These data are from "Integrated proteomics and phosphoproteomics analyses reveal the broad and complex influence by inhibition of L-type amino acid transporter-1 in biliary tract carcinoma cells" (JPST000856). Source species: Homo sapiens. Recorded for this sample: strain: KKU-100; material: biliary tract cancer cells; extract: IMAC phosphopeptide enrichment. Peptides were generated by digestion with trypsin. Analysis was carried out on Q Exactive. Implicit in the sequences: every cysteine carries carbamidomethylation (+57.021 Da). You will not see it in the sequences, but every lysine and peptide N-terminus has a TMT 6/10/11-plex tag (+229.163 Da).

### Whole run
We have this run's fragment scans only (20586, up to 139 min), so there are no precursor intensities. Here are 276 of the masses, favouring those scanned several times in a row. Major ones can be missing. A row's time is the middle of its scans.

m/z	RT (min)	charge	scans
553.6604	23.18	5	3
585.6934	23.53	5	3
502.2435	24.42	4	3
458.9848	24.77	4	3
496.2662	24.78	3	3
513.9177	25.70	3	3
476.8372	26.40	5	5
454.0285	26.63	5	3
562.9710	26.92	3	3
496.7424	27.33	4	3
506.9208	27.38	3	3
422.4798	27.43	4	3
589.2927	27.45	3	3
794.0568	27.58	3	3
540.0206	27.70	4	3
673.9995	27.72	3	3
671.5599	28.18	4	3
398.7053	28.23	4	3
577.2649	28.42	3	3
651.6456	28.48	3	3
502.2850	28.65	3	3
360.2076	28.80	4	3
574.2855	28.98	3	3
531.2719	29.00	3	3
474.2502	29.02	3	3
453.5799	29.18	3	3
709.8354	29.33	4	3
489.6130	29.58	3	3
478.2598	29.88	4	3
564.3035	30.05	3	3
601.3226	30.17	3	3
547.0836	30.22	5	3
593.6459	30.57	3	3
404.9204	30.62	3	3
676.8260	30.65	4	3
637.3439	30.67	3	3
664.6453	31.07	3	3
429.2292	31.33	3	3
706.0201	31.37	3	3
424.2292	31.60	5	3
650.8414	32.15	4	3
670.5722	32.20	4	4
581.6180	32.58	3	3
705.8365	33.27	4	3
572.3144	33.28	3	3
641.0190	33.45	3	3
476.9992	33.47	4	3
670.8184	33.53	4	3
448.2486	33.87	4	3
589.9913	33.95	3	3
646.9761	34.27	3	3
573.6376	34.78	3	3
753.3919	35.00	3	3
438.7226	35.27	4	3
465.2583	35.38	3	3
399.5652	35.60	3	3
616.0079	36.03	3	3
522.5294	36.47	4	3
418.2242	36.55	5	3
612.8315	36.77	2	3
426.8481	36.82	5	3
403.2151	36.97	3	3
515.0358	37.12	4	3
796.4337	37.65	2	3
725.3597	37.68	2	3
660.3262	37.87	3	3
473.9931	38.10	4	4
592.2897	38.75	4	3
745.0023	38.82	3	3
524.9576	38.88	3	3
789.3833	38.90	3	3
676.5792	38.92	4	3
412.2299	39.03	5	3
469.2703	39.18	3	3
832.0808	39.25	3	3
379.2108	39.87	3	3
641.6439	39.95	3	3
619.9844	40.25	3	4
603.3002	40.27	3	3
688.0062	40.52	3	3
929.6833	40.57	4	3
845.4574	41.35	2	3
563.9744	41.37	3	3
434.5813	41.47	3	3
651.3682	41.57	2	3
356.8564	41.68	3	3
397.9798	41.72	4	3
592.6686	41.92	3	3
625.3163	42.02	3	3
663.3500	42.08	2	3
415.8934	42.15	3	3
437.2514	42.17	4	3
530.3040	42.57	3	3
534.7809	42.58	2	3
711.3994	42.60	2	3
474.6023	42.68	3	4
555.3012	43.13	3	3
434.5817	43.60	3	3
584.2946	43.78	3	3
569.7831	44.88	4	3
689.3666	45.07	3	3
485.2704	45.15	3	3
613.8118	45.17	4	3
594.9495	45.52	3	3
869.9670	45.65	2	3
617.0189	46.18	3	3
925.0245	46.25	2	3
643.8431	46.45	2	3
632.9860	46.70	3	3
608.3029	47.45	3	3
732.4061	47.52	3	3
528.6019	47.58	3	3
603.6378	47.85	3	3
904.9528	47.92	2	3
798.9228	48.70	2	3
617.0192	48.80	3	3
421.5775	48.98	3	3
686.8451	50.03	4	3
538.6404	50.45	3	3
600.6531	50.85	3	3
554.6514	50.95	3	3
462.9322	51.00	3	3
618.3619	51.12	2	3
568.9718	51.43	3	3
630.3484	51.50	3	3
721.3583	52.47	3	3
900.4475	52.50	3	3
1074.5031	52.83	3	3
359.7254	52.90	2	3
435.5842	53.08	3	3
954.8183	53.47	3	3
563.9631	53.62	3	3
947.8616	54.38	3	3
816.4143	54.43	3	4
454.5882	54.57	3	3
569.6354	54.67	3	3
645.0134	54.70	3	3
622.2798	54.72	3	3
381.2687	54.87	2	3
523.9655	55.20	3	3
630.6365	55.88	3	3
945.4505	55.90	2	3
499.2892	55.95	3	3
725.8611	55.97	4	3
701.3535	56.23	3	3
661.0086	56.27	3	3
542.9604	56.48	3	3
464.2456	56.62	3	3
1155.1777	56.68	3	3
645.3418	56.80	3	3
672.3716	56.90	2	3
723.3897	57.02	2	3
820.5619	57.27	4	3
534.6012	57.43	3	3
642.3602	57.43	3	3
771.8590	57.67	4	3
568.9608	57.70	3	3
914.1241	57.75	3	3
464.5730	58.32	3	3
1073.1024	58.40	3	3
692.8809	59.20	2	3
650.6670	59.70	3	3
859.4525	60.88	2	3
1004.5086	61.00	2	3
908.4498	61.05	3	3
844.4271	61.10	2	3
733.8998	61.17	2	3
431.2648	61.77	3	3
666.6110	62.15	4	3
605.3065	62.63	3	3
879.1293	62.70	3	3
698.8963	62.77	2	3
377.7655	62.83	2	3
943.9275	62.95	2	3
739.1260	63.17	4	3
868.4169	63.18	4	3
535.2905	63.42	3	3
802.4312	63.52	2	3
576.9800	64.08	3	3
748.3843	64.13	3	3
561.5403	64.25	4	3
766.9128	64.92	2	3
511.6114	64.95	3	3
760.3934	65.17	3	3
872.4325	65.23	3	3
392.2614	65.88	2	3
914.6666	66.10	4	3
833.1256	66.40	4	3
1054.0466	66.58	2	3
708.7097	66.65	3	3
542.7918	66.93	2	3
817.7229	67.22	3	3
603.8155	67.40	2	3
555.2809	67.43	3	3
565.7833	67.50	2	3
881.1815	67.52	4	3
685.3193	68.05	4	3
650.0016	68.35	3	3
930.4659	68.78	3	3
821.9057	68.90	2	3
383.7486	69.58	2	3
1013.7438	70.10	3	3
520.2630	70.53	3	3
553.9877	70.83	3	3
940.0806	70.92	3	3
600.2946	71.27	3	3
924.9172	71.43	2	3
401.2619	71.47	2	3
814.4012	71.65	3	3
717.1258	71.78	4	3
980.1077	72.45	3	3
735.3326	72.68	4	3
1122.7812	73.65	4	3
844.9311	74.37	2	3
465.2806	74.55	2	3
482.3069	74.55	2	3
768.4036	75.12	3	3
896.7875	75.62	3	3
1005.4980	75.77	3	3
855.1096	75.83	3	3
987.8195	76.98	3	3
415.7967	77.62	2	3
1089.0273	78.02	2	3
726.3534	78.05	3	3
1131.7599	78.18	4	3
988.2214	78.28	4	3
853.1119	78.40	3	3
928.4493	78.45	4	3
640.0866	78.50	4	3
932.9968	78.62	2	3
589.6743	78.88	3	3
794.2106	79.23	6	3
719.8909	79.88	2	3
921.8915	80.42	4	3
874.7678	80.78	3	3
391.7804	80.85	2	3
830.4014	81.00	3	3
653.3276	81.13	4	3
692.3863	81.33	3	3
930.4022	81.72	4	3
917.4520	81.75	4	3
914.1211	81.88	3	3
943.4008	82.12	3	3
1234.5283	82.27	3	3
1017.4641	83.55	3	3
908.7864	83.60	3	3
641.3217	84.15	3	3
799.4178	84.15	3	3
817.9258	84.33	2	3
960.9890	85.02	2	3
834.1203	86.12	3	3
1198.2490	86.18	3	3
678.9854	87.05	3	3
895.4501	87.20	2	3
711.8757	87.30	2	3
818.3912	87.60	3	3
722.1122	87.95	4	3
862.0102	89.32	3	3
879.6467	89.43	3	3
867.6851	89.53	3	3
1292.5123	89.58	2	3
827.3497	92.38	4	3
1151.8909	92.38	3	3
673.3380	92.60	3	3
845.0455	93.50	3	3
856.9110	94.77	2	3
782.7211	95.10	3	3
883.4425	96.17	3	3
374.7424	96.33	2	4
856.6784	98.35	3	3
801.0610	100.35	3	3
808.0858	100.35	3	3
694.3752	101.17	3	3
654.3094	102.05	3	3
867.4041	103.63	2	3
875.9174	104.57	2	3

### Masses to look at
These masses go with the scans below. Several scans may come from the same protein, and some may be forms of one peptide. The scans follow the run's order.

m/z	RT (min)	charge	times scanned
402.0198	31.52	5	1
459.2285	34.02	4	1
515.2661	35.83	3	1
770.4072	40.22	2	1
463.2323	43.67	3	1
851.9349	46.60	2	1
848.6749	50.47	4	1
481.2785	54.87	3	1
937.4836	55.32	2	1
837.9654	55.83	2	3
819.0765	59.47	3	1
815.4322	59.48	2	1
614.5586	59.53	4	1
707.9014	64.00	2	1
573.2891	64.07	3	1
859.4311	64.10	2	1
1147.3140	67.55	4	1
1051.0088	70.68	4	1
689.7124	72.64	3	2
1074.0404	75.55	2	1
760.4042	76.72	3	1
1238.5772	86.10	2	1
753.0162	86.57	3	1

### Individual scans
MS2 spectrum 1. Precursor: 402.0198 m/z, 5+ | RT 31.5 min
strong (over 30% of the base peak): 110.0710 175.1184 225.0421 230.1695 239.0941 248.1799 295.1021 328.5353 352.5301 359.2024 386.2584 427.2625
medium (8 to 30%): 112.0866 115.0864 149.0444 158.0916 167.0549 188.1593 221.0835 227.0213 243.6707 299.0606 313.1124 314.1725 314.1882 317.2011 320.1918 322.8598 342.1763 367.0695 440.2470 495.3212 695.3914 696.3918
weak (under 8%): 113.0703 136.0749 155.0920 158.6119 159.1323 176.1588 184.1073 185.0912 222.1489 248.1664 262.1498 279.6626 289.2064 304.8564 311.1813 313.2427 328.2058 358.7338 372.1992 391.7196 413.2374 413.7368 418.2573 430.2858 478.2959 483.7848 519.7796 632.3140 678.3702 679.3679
Putative peptide: SLS[+79.9663]RERN[+0.9840]HKPSR
P(correct): 70%
Alternatives: SLS[+79.9663]RERNHKPSR selected as M+1 - 20%
Either deamidation, or the instrument picked a heavier isotope.
Source protein: Serine/arginine-rich splicing factor 3 (SRSF3, P84103)
Annotated peaks for the leading candidate:
Imm-H	110.07
Imm-R-NH3	112.09
y1-NH3	158.09
y1	175.12
whole tag	230.17
y2	262.15
a1	289.21
b1	317.20
b4-H3PO4(2+)	328.21
y3-NH3	342.18
y4(2+)	358.73
y3	359.20
y5-H2O(2+)	418.26
y5(2+)	427.26
b2	430.29
y9-H2O(2+)	696.39

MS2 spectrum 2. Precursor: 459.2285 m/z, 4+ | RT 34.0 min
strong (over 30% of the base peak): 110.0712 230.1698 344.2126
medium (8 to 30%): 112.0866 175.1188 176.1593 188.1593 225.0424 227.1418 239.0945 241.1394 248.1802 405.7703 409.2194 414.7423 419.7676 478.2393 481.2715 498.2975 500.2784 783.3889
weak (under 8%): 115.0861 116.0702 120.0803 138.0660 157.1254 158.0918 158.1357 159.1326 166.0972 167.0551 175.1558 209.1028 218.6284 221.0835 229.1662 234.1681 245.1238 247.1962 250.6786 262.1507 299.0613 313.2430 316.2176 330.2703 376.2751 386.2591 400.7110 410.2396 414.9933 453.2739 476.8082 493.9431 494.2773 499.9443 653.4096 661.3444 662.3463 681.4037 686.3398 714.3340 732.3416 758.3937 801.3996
Putative peptide: NHKPS[+79.9663]RS[+79.9663]FSR
P(correct): 99%
Source protein: Serine/arginine-rich splicing factor 3 (SRSF3, P84103)
Annotated peaks:
Imm-H	110.07
Imm-R-NH3	112.09
Imm-F	120.08
y1-NH3	158.09
y1	175.12
whole tag	230.17
b2(2+)	241.14
y2-NH3	245.12
y2	262.15
a1	316.22
b1	344.21
y3	409.22
b3(2+)	419.77
a2	453.27
y4-H3PO4	478.24
b2	481.27

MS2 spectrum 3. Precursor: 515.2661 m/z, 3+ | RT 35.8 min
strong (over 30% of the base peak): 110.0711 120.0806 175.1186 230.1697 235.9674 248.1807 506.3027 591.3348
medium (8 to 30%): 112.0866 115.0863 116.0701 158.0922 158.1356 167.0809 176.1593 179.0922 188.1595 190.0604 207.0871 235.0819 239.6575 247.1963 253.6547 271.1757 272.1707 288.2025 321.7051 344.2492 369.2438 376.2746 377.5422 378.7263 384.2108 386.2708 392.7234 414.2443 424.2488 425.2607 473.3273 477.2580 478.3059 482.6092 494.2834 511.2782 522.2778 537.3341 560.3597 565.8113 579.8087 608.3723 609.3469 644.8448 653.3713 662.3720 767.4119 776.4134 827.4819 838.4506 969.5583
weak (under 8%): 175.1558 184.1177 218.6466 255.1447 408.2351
Putative peptide: RHFNAPS[+79.9663]HIR
P(correct): 99%
Source protein: Large ribosomal subunit protein uL24 (RPL26, P61254)
Annotated peaks:
Imm-H	110.07
Imm-R-NH3	112.09
Imm-F	120.08
y1-NH3	158.09
y1	175.12
whole tag	230.17
b2-NH3(2+)	253.65
y2-NH3	271.18
y2	288.20
b4-NH3(2+)	384.21
b1	386.27
b4(2+)	392.72
y3-NH3	408.24
y3	425.26
p-H3PO4(3+)	482.61
y4-H3PO4	494.28
b2-NH3	506.30
b7-H3PO4(2+)	511.28
b8-H3PO4(2+)	579.81
y5-H3PO4	591.33
b3-NH3	653.37
y6-H3PO4	662.37
b4-NH3	767.41
y7-H3PO4	776.41
b5-NH3	838.45

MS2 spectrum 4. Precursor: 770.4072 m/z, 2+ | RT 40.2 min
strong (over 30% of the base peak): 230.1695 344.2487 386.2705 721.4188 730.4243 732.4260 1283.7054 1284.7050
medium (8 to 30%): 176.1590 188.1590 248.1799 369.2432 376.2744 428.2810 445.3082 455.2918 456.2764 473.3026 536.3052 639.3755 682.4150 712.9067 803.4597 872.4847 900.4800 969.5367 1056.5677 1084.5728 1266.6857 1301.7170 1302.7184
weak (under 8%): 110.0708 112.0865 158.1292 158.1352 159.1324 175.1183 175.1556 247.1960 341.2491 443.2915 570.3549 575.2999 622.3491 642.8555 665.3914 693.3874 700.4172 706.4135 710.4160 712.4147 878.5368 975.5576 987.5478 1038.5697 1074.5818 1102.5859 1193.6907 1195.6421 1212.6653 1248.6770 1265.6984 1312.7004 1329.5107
Putative peptide: RSPS[+79.9663]APVCK
P(correct): 99%
Source protein: Protein FAM117B (FAM117B, Q6P1L5)
Annotated peaks:
Imm-R-NH3	112.09
whole tag	230.17
y1	376.27
b1	386.27
a2	445.31
b2-H2O	455.29
b2-NH3	456.28
b2	473.30
y2	536.31
b3	570.35
b4-H3PO4	639.38
b5-H3PO4	710.42
p-H3PO4(2+)	721.42
y4	732.43
y5	803.46
y6-H3PO4	872.48
y7-H3PO4	969.54
y8-H3PO4	1056.57

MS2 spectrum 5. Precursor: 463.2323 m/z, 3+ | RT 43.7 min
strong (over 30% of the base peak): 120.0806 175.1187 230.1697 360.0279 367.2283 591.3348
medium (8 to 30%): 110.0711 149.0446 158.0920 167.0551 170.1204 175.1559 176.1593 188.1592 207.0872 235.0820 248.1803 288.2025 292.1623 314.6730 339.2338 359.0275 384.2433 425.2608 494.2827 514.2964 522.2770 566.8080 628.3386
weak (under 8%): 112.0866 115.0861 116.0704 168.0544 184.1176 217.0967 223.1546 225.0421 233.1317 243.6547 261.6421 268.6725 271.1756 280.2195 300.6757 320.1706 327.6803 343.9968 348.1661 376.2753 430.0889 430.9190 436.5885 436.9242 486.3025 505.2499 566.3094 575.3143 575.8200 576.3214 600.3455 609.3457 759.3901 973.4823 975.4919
Relative to scan 3, the neutral mass is about 156.10 Da lighter. Shared peaks include that scan's y1, y2 and y3. Shifted by that mass, divided by the ion's charge: scan 3's b4(2+) to 314.67 (b3(2+) here).
Putative peptide: HFNAPS[+79.9663]HIR
P(correct): 99%
Source protein: Large ribosomal subunit protein uL24 (RPL26, P61254)
Annotated peaks:
Imm-H	110.07
Imm-R-NH3	112.09
Imm-F	120.08
y1-NH3	158.09
y1	175.12
b1(2+)	184.12
whole tag	230.17
y2-NH3	271.18
y2	288.20
b3(2+)	314.67
a1	339.23
b1	367.23
y3	425.26
a2	486.30
y4-H3PO4	494.28
b2	514.30
y5-H3PO4	591.33
a3	600.35
b3	628.34

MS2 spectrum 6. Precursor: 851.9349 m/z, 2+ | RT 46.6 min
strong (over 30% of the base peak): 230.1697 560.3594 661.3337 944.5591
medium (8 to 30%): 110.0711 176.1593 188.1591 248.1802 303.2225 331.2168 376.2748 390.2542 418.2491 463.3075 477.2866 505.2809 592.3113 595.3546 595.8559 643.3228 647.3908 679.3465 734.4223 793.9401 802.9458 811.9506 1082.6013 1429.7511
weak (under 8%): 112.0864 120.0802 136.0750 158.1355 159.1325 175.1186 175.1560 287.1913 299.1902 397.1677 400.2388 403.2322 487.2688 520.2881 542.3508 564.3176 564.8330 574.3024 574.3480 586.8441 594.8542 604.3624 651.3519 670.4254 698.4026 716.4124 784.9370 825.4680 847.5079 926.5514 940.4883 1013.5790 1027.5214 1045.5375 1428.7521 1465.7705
Putative peptide: TSSSS[+79.9663]PLSSPSK
P(correct): 98%
Source protein: Testis-expressed protein 2 (TEX2, Q8IWB9)
Annotated peaks:
whole tag	230.17
a1	303.22
b1	331.22
y1	376.27
a2	390.25
b2-H2O	400.24
b2	418.25
y2	463.31
a3	477.29
b3-H2O	487.27
b3	505.28
y3-H2O	542.35
y3	560.36
a4	564.32
b4-H2O	574.30
b4	592.31
y4	647.39
b5-H3PO4	661.33
y5-H2O	716.41
y5	734.42
p-H3PO4(2+)	802.95
y6	847.51
y7-H2O	926.55
y7	944.56
y8-H3PO4	1013.58
b9-H3PO4	1045.54

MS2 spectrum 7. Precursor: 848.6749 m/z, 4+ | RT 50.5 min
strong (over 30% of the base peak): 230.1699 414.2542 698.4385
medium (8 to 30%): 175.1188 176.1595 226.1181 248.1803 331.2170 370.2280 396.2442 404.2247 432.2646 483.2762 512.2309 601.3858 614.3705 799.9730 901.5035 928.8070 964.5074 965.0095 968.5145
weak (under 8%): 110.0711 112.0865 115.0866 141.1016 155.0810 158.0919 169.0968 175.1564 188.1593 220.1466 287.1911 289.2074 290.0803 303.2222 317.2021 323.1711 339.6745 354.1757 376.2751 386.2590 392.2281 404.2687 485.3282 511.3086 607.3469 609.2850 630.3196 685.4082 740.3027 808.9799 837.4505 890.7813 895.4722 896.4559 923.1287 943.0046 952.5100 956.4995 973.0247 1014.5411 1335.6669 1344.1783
Putative peptide: TT[+79.9663]PPPGAQCEVPASPQRPSRPGALPEQTR
P(correct): 90%
Source protein: Polyadenylate-binding protein-interacting protein 1 (PAIP1, Q9H074)
Annotated peaks:
Imm-R-NH3	112.09
y1-NH3	158.09
y1	175.12
int(PGA)	226.12
whole tag	230.17
a1	303.22
int(PPGA)	323.17
b1	331.22
int(PGAQ)	354.18
y3	404.22
b2-H3PO4	414.25
b3-H3PO4	511.31
b2	512.23
b3	609.29
y5	630.32
y18-NH3(2+)	964.51
y18-NH3(2+)+i	965.01
y9	968.51
y18(2+)	973.02

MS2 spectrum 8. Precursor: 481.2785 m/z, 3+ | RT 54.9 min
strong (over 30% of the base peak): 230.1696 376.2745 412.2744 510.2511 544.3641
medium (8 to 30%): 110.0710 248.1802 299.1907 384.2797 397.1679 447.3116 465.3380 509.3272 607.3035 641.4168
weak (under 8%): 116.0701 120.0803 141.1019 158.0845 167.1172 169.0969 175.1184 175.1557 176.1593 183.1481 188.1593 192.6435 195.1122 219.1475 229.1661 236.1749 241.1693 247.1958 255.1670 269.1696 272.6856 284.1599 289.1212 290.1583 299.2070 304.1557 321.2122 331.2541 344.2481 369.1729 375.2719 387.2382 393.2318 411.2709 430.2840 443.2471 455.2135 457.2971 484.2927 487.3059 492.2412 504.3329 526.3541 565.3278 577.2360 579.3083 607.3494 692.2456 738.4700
Putative peptide: S[+79.9663]LPPPPPAK
P(correct): 99%
Source protein: Membrane-associated tyrosine- and threonine-specific cdc2-inhibitory kinase (PKMYT1, Q99640)
Annotated peaks:
int(PA-CO)	141.10
int(PP-CO)	167.12
int(PA)	169.10
int(PP)	195.11
whole tag	230.17
y3(2+)	272.69
y4(2+)	321.21
a1	369.17
y1	376.27
b1	397.17
b2-H3PO4	412.27
y2-NH3	430.28
y2	447.31
b2-H2O	492.24
b3-H3PO4	509.33
b2	510.25
y3-H2O	526.35
y3	544.36
a3	579.31
b3	607.30
y4	641.42
y5	738.47

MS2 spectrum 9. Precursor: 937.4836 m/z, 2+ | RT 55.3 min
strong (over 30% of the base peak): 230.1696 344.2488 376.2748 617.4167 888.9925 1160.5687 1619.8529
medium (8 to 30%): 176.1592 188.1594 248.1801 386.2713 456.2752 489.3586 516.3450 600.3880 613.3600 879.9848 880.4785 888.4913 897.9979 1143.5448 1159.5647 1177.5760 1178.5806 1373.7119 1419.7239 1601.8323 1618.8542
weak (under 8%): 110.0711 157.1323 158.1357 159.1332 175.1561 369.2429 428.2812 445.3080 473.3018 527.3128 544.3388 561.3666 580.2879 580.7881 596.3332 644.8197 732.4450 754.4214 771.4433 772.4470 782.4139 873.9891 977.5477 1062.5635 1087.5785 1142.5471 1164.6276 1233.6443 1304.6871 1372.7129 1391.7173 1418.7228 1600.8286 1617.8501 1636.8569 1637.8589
Putative peptide: RSAS[+79.9663]WGSTDQLK
P(correct): 95%
Source protein: Protein FAM117B (FAM117B, Q6P1L5)
Annotated peaks:
whole tag	230.17
y1	376.27
b1	386.27
a2	445.31
b2-NH3	456.28
b2	473.30
y2	489.36
a3	516.35
b3-NH3	527.31
b3	544.34
b9-H3PO4(2+)	580.29
b9-H3PO4(2+)+i	580.79
y3-NH3	600.39
b4-H3PO4	613.36
y3	617.42
y4	732.45
p-H3PO4(2+)	888.49
y7	977.55
b9-H3PO4	1159.56

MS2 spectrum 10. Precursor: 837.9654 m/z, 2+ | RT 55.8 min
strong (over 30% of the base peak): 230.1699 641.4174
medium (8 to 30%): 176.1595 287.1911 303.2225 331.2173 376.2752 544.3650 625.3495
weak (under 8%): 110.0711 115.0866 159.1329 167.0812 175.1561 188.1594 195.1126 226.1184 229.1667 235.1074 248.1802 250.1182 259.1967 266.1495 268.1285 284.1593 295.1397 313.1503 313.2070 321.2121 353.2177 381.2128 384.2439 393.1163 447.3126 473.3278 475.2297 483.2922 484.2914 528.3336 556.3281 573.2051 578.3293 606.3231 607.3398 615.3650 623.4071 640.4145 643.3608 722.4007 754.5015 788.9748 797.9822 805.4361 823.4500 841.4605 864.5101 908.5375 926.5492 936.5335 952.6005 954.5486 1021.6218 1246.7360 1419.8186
Putative peptide: TPQS[+79.9663]PTLPPAK
P(correct): 95%
Source protein: Coxsackievirus and adenovirus receptor (CXADR, P78310)
Annotated peaks:
int(PP)	195.11
int(PQ)	226.12
whole tag	230.17
int(PPA)	266.15
a1	303.22
b1	331.22
y1	376.28
int(PQS[+79.9663])	393.12
y2	447.31
a3	528.33
y3	544.37
b3	556.33
y4-H2O	623.41
b4-H3PO4	625.35
y4	641.42
b5-H3PO4	722.40
y5	754.50
p-H3PO4(2+)	788.97
b6-H3PO4	823.45
b7-H3PO4	936.53
y7	952.60
y8-H3PO4	1021.62
y10-H3PO4	1246.74

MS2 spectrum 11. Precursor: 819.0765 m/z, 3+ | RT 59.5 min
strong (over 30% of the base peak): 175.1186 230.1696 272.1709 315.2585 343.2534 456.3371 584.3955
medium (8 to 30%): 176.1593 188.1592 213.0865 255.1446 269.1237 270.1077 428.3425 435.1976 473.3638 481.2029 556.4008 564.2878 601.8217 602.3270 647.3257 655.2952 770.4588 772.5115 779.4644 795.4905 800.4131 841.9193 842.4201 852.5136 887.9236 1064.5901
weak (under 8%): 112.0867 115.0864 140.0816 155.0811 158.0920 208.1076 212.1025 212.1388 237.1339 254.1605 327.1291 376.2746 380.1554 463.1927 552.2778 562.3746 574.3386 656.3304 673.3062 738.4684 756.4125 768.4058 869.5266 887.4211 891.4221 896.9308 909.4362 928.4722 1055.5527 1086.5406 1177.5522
Putative peptide: LLQPGGGPDVGT[+79.9663]GAPRPGCSPR
P(correct): 50%
Alternatives: LLQPGGGPDVGTGAPRPGCS[+79.9663]PR - 40%
The peaks do not settle the modification site.
Source protein: Torsin-4A (TOR4A, Q9NXH8)
Annotated peaks for the leading candidate:
Imm-R-NH3	112.09
int(PG)	155.08
y1-NH3	158.09
y1	175.12
int(PGG)	212.10
int(PD)	213.09
whole tag	230.17
y2-H2O	254.16
y2-NH3	255.14
int(PGGG)	269.12
int(GPD)	270.11
y2	272.17
a1	315.26
int(GGPD)	327.13
b1	343.25
a2	428.34
b2	456.34
int(PGGGPD)	481.20
a3	556.40
b3	584.40
y13-H3PO4(2+)	647.33
y6-H2O	655.30
y6	673.31
b5	738.47
b6	795.49
b7	852.51
y19-H3PO4(2+)	887.42
y19-H3PO4(2+)+i	887.92
y8-NH3	909.44
b9	1064.59

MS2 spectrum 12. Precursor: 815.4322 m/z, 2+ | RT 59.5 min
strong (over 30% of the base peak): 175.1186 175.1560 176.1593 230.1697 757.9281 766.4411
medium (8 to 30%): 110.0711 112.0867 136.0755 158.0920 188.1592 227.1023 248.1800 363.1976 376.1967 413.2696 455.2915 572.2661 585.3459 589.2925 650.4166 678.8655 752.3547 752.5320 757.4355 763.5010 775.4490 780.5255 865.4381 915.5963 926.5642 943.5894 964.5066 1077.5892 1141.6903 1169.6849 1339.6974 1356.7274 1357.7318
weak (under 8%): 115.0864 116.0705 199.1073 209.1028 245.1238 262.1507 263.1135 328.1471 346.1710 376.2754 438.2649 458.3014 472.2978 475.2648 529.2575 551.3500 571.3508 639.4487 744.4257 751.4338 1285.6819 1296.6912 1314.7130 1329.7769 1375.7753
Putative peptide: S[+79.9663]RLVLYPETSR
P(correct): 99%
Source protein: Torsin-4A (TOR4A, Q9NXH8)
Annotated peaks:
Imm-R-NH3	112.09
Imm-Y	136.08
y1-NH3	158.09
y1	175.12
whole tag	230.17
y2-NH3	245.12
y2	262.15
int(PET)	328.15
y3-NH3	346.17
y3	363.20
b2-H3PO4	455.29
b6-H3PO4(2+)	472.30
y5-NH3	572.27
b8-H3PO4(2+)	585.35
y5	589.29
y6	752.35
p-H3PO4(2+)	766.44
b5-H3PO4	780.53
y7	865.44
b6-H3PO4	943.59
y8	964.51
y9	1077.59
b8-H3PO4	1169.68

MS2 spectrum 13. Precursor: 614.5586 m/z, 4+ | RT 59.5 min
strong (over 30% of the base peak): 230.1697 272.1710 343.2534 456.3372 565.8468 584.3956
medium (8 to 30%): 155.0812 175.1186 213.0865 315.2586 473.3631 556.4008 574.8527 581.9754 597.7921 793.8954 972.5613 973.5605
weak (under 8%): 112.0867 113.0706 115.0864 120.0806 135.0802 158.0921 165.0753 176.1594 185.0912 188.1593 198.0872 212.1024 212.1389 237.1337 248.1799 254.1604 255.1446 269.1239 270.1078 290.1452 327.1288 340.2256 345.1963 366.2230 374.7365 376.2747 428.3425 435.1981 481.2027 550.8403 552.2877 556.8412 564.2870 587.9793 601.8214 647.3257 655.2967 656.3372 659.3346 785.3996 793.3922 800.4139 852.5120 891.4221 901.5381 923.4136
Putative peptide: LLQPGGGPDVGTGAPRPGCS[+79.9663]PR
P(correct): 90%
Source protein: Torsin-4A (TOR4A, Q9NXH8)
Annotated peaks:
Imm-R-NH3	112.09
y1-NH3	158.09
y1	175.12
int(PGG)	212.10
whole tag	230.17
y2-H2O	254.16
y2-NH3	255.14
int(PGGG)	269.12
int(GPD)	270.11
y2	272.17
a1	315.26
int(GGPD)	327.13
b1	343.25
a2	428.34
b2	456.34
int(PGGGPD)	481.20
a3	556.40
b3	584.40
y12-H3PO4(2+)	597.79
y13-H3PO4(2+)	647.33
y6-H3PO4	655.30
b7	852.51

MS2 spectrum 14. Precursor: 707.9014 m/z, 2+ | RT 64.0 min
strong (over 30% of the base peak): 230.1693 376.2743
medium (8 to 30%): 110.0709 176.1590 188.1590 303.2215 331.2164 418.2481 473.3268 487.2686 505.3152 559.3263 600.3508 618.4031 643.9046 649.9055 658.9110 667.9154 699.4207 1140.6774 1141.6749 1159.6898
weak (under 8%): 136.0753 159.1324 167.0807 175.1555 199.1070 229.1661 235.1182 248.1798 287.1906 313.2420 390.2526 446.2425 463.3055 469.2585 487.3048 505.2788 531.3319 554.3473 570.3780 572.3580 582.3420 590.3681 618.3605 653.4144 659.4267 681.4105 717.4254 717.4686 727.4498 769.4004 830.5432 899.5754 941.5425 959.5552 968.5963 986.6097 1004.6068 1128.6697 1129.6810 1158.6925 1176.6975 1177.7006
Putative peptide: TSS[+79.9663]LVLEK
P(correct): 99%
Source protein: Testis-expressed protein 2 (TEX2, Q8IWB9)
Annotated peaks:
whole tag	230.17
a1	303.22
b1	331.22
y1	376.27
a2	390.25
b2	418.25
b3-H3PO4	487.27
y2-H2O	487.30
y2	505.32
b4-H3PO4	600.35
y3	618.40
p-H3PO4(2+)	658.91
b5-H3PO4	699.42
y4	717.47
y5	830.54
y6-H3PO4	899.58
b7-H3PO4	941.54
y7-H3PO4	986.61

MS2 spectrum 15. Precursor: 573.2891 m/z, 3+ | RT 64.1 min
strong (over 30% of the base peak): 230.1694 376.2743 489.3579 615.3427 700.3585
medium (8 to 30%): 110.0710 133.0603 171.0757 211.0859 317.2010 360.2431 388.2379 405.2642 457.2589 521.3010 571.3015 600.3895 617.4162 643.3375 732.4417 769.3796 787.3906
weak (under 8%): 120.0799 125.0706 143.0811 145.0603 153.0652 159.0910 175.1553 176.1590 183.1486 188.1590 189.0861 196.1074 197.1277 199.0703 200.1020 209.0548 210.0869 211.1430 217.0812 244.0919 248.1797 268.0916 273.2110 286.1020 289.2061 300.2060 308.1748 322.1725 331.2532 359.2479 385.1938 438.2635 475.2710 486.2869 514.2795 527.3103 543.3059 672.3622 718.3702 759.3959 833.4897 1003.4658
Against scan 9, the neutral mass is about 156.11 Da lighter. Shared peaks include that scan's y1, y2, y3 and y4. Moved by the same mass: scan 9's b2 to 317.20 (b1 here), b3 to 388.24 (b2 here).
Putative peptide: SAS[+79.9663]WGSTDQLK
P(correct): 75%
Alternatives: SASWGS[+79.9663]TDQLK - 20%
The peaks do not settle the modification site.
Source protein: Protein FAM117B (FAM117B, Q6P1L5)
Annotated peaks for the leading candidate:
int(GS)	145.06
Imm-W	159.09
int(ST-H2O)	171.08
int(ST)	189.09
int(TD-H2O)	199.07
int(TD)	217.08
whole tag	230.17
int(DQ)	244.09
a1	289.21
b1	317.20
y1-NH3	359.25
a2	360.24
y1	376.27
b2	388.24
b3-H3PO4	457.26
y2	489.36
y3-NH3	600.39
y3	617.42
b4-H3PO4	643.34
b5-H3PO4	700.36
y4	732.44
b6-H3PO4	787.39
y5	833.49
b8-H3PO4	1003.47

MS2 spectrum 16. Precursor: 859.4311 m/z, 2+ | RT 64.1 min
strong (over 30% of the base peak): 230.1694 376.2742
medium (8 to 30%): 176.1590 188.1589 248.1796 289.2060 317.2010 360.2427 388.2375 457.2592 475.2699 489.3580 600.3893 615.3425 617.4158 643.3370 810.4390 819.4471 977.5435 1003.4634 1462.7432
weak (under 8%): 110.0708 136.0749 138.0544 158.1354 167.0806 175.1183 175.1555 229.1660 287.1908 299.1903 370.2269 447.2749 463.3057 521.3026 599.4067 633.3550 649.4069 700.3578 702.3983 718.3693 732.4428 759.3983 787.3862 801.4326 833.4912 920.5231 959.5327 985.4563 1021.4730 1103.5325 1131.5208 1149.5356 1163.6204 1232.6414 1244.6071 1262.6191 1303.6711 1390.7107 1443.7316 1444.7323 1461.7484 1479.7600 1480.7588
Compared with scan 9, this peptide measures about 156.11 Da lighter. Shared peaks include scan 9's y1, y2, y3, y4 and y7. Moved by the same mass: scan 9's b2 to 317.20 (b1 here), b3 to 388.24 (b2 here).
Putative peptide: SAS[+79.9663]WGSTDQLK
P(correct): 99%
Source protein: Protein FAM117B (FAM117B, Q6P1L5)
Annotated peaks:
whole tag	230.17
a1	289.21
b1	317.20
a2	360.24
b2-H2O	370.23
y1	376.27
b2	388.24
b3-H3PO4	457.26
y2	489.36
y3-H2O	599.41
y3-NH3	600.39
y3	617.42
b4-H3PO4	643.34
b5-H3PO4	700.36
y4	732.44
b6-H3PO4	787.39
p-H3PO4(2+)	810.44
y5	833.49
y6	920.52
y7-H2O	959.53
y7	977.54
b8-H3PO4	1003.46
b9-H3PO4	1131.52
y8	1163.62
y9-H3PO4	1232.64
b10-H3PO4	1244.61
y10-H3PO4	1303.67

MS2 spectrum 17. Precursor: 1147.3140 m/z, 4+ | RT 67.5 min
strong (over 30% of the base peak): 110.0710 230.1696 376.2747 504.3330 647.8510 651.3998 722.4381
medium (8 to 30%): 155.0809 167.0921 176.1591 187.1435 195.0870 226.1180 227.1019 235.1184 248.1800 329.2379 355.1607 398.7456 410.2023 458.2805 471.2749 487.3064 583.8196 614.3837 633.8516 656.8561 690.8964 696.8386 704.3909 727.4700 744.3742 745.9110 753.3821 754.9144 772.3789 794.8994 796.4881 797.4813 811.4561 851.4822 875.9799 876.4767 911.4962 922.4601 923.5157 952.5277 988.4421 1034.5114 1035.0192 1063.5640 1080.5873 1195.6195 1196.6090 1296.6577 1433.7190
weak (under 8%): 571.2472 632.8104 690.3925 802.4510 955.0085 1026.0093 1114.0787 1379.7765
Putative peptide: VERLS[+79.9663]SGPEQITLEASSTEGHPGAPSPQHTDQTEAFQK selected as M+1
P(correct): 85%
Alternatives: VERLSS[+79.9663]GPEQITLEASSTEGHPGAPSPQHTDQTEAFQK selected as M+1 - 10%
The peaks do not settle the modification site.
Source protein: Pyridoxal-dependent decarboxylase domain-containing protein 1 (PDXDC1, Q6P996)
Annotated peaks for the leading candidate:
Imm-H	110.07
int(GP)	155.08
int(GH-CO)	167.09
int(GH)	195.09
int(PQ)	226.12
int(PE)	227.10
whole tag	230.17
int(HP)	235.12
b1	329.24
int(PEQ)	355.16
y1	376.27
b5-H3PO4(2+)	398.75
int(PSPQ)	410.20
b2	458.28
y2-NH3	487.31
y2	504.33
b9-H3PO4(2+)	583.82
b3	614.38
b9(2+)	632.81
b10-H3PO4(2+)	647.85
y3	651.40
b10(2+)	696.84
b11-H3PO4(2+)	704.39
y4	722.44
b4	727.47
b11-H2O(2+)	744.37
b11(2+)	753.38
b12-H3PO4(2+)	754.91
b12-H2O(2+)	794.90
b5-H3PO4	796.49
b13-H3PO4(2+)	811.46
y5	851.48
b14-H3PO4(2+)	875.98
b14-H3PO4(2+)+i	876.48
b15-H3PO4(2+)	911.50
y6	952.53
b16-H3PO4(2+)	955.01
y17-NH3(2+)	1026.01
y17(2+)	1034.51
y17(2+)+i	1035.02
y7-NH3	1063.56
y7	1080.59
y8	1195.62
y9	1296.66
y10	1433.72

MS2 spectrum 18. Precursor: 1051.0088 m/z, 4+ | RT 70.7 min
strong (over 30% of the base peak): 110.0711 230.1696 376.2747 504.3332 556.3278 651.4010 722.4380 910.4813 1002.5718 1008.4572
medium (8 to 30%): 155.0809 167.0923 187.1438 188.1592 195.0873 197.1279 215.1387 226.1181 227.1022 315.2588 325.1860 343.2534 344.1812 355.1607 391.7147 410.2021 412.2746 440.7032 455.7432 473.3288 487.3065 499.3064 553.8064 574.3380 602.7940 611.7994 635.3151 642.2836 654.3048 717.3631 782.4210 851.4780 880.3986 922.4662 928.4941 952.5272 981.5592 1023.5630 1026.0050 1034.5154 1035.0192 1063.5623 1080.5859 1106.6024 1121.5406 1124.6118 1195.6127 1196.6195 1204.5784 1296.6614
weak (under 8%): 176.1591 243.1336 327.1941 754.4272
Putative peptide: LS[+79.9663]SGPEQITLEASSTEGHPGAPSPQHTDQTEAFQK
P(correct): 85%
Alternatives: LSS[+79.9663]GPEQITLEASSTEGHPGAPSPQHTDQTEAFQK - 15%
The peaks do not settle the modification site.
Source protein: Pyridoxal-dependent decarboxylase domain-containing protein 1 (PDXDC1, Q6P996)
Annotated peaks for the leading candidate:
Imm-H	110.07
int(GP)	155.08
int(GH-CO)	167.09
int(IT-CO)	187.14
int(GH)	195.09
int(IT-H2O)	197.13
int(IT)	215.14
int(PQ)	226.12
int(PE)	227.10
whole tag	230.17
int(LE)	243.13
a1	315.26
b1	343.25
int(TLE)	344.18
int(PEQ)	355.16
y1	376.27
int(PSPQ)	410.20
b2-H3PO4	412.27
y2-NH3	487.31
b3-H3PO4	499.31
y2	504.33
b4-H3PO4	556.33
y3	651.40
b4	654.30
y10(2+)	717.36
y4	722.44
b6-H3PO4	782.42
y5	851.48
b6	880.40
b7-H3PO4	910.48
y6	952.53
b7	1008.46
b8-H3PO4	1023.56
y17-NH3(2+)	1026.01
y17(2+)	1034.52
y17(2+)+i	1035.02
y7-NH3	1063.56
y7	1080.59
b8	1121.54
b9-H3PO4	1124.61
y8	1195.61
y8+i	1196.62
b9-H2O	1204.58
y9	1296.66

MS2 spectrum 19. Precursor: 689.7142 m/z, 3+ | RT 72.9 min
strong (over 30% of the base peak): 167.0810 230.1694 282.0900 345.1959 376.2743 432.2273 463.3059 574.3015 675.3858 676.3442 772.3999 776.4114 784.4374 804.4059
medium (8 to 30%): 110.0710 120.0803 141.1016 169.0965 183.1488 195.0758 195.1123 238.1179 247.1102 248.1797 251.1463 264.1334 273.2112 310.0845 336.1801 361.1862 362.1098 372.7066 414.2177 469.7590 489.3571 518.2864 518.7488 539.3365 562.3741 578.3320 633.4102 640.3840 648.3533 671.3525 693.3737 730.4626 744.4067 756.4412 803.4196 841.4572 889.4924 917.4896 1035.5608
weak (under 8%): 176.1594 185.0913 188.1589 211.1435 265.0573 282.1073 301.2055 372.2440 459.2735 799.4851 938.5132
Putative peptide: AASDPLLSSVS[+79.9663]PAVSK
P(correct): 55%
Alternatives: AASDPLLS[+79.9663]SVSPAVSK - 20%; AASDPLLSS[+79.9663]VSPAVSK - 15%
The peaks do not settle the modification site.
Source protein: Transcription factor E3 (TFE3, P19532)
Annotated peaks for the leading candidate:
whole tag	230.17
a1	273.21
b1	301.21
b2	372.24
y1	376.27
b3	459.27
y2	463.31
y3	562.37
b4	574.30
y4	633.41
b5	671.35
y5	730.46
a6	756.44
b6	784.44
y6-H3PO4	799.49

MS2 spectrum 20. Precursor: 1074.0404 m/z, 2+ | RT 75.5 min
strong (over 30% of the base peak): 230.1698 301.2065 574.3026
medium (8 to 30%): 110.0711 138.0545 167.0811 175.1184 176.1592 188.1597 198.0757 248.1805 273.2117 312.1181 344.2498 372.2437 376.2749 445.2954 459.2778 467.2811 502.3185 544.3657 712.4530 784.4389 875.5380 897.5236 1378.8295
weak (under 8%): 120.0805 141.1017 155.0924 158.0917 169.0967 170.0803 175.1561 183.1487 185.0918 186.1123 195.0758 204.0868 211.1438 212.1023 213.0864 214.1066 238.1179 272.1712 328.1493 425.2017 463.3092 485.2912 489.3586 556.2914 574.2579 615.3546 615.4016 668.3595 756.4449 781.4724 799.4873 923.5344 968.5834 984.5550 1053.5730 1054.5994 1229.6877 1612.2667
Putative peptide: AASDPLLSS[+79.9663]VSPAVS[+79.9663]K
P(correct): 90%
Alternatives: AASDPLLS[+79.9663]SVSPAVS[+79.9663]K - 5%
The peaks do not settle the modification site.
Source protein: Transcription factor E3 (TFE3, P19532)
Annotated peaks for the leading candidate:
int(PA-CO)	141.10
int(SP-H2O)	167.08
int(PA)	169.10
int(PL-CO)	183.15
int(SP)	185.09
int(PL)	211.14
int(DP)	213.09
whole tag	230.17
a1	273.21
b1	301.21
a2	344.25
b2	372.24
y1	376.27
y2-H3PO4	445.30
b3	459.28
y3-H3PO4	544.37
b4-H2O	556.29
b4	574.30
y4-H3PO4	615.40
y5-H3PO4	712.45
a6	756.44
b6	784.44
y6-H3PO4	799.49
b7	897.52
b8	984.56
b9-H3PO4	1053.57

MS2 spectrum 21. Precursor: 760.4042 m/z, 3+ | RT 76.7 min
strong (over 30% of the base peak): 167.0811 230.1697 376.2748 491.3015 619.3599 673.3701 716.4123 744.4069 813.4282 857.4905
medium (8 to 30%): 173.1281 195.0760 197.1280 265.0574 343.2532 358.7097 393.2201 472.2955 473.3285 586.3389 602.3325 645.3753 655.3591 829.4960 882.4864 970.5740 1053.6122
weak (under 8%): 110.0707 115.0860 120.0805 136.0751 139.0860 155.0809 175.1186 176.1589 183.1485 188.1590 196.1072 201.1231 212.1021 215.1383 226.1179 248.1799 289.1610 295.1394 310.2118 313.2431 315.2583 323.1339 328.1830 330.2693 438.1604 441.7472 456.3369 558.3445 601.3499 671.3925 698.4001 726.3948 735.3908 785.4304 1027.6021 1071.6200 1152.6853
Putative peptide: LENSALLTVEPS[+79.9663]PQDK
P(correct): 99%
Source protein: Tumor necrosis factor receptor superfamily member 21 (TNFRSF21, O75509)
Annotated peaks:
int(TV-CO)	173.13
int(LT-H2O)	197.13
int(TV)	201.12
int(LT)	215.14
int(PQ)	226.12
whole tag	230.17
int(PS[+79.9663])	265.06
a1	315.26
b1	343.25
y4(2+)	358.71
y1	376.27
y5-H3PO4(2+)	393.22
y6-H3PO4(2+)	441.75
b2	472.30
y2	491.30
a3	558.34
b3	586.34
y3-H2O	601.35
y3-NH3	602.33
y3	619.36
a4	645.38
b4-H2O	655.36
b4	673.37
y4-H2O	698.40
y4	716.41
b5-H2O	726.39
b5	744.41
y5-H3PO4	785.43
a6	829.50
b6	857.49
y6-H3PO4	882.49
b7	970.57
b8-H2O	1053.61
b8	1071.62
b9-H2O	1152.69

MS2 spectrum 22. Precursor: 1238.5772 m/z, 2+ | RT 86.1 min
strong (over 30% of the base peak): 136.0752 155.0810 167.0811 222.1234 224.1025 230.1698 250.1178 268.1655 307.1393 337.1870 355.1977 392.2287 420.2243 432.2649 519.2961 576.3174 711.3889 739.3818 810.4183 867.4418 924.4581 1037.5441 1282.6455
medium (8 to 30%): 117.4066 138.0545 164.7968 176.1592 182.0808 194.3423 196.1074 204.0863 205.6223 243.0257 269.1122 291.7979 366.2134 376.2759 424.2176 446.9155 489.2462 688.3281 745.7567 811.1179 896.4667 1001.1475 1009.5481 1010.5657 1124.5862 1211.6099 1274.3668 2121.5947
Putative peptide: no confident match

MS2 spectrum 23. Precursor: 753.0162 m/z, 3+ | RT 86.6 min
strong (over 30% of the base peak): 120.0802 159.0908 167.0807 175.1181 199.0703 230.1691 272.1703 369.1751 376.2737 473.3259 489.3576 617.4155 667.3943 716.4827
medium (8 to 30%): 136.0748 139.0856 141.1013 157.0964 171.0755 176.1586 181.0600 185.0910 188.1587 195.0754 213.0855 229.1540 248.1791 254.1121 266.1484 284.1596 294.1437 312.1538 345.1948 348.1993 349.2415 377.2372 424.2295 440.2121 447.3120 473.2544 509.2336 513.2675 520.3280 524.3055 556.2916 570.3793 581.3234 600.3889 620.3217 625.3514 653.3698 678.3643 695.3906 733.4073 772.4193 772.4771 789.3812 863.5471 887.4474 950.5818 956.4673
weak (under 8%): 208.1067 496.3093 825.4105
Putative peptide: FFTFDS[+79.9663]PAELPSRT[+79.9663]PR
P(correct): 80%
Alternatives: FFTFDS[+79.9663]PAELPS[+79.9663]RTPR - 20%
The peaks do not settle the modification site.
Source protein: Torsin-4A (TOR4A, Q9NXH8)
Annotated peaks for the leading candidate:
Imm-F	120.08
y1	175.12
whole tag	230.17
y2	272.17
y6-H3PO4(2+)	348.20
a1	349.24
b1	377.24
a2	496.31
b2	524.31
b3	625.35
y6-H3PO4	695.39
b4	772.42
b5	887.45
b6-H3PO4	956.47

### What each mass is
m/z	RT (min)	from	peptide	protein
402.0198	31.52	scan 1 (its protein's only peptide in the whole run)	SLS[+79.9663]RERN[+0.9840]HKPSR (uncertain)	SRSF3 (rests on one peptide)
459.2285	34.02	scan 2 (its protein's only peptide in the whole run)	NHKPS[+79.9663]RS[+79.9663]FSR	SRSF3 (rests on one peptide)
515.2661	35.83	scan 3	RHFNAPS[+79.9663]HIR	RPL26
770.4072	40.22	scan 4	RSPS[+79.9663]APVCK	FAM117B
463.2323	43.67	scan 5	HFNAPS[+79.9663]HIR	RPL26
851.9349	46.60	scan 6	TSSSS[+79.9663]PLSSPSK	TEX2
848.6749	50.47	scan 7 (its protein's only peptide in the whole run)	TT[+79.9663]PPPGAQCEVPASPQRPSRPGALPEQTR	PAIP1 (rests on one peptide)
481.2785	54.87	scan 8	S[+79.9663]LPPPPPAK	PKMYT1
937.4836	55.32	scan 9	RSAS[+79.9663]WGSTDQLK	FAM117B
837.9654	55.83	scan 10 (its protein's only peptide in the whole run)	TPQS[+79.9663]PTLPPAK	CXADR (rests on one peptide)
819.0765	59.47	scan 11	LLQPGGGPDVGT[+79.9663]GAPRPGCSPR (site uncertain)	TOR4A
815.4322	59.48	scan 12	S[+79.9663]RLVLYPETSR	TOR4A
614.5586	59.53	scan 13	LLQPGGGPDVGTGAPRPGCS[+79.9663]PR	TOR4A
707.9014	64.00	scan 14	TSS[+79.9663]LVLEK	TEX2
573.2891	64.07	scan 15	SAS[+79.9663]WGSTDQLK (site uncertain)	FAM117B
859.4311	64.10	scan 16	SAS[+79.9663]WGSTDQLK	FAM117B
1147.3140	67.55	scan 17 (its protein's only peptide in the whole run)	VERLS[+79.9663]SGPEQITLEASSTEGHPGAPSPQHTDQTEAFQK selected as M+1 (site uncertain)	PDXDC1 (rests on one peptide)
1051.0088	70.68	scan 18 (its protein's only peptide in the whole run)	LS[+79.9663]SGPEQITLEASSTEGHPGAPSPQHTDQTEAFQK (site uncertain)	PDXDC1 (rests on one peptide)
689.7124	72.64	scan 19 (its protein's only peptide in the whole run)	AASDPLLSSVS[+79.9663]PAVSK (site uncertain)	TFE3 (rests on one peptide)
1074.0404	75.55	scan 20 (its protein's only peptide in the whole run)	AASDPLLSS[+79.9663]VSPAVS[+79.9663]K (site uncertain)	TFE3 (rests on one peptide)
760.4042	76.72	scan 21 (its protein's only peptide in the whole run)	LENSALLTVEPS[+79.9663]PQDK	TNFRSF21 (rests on one peptide)
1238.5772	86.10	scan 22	unlabelled	-
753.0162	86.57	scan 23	FFTFDS[+79.9663]PAELPSRT[+79.9663]PR (site uncertain)	TOR4A

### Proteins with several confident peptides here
- Scans 1 and 2: 2 peptides of Serine/arginine-rich splicing factor 3 (SRSF3, P84103). These scans cover residues 138-153 of its 164 residues.
- Scans 3 and 5: 2 peptides of Large ribosomal subunit protein uL24 (RPL26, P61254). These scans cover residues 17-26 of its 145 residues.
- Scans 4, 9, 15 and 16: 3 peptides of Protein FAM117B (FAM117B, Q6P1L5). These scans cover residues 191-199 and 270-281 of its 589 residues.
- Scans 6 and 14: 2 peptides of Testis-expressed protein 2 (TEX2, Q8IWB9). These scans cover residues 158-169 and 397-404 of its 1127 residues.
- Scans 11, 12, 13 and 23: 3 peptides of Torsin-4A (TOR4A, Q9NXH8). These scans cover residues 44-65, 76-91 and 97-107 of its 423 residues.
- Scans 17 and 18: 2 peptides of Pyridoxal-dependent decarboxylase domain-containing protein 1 (PDXDC1, Q6P996). These scans cover residues 732-769 of its 788 residues.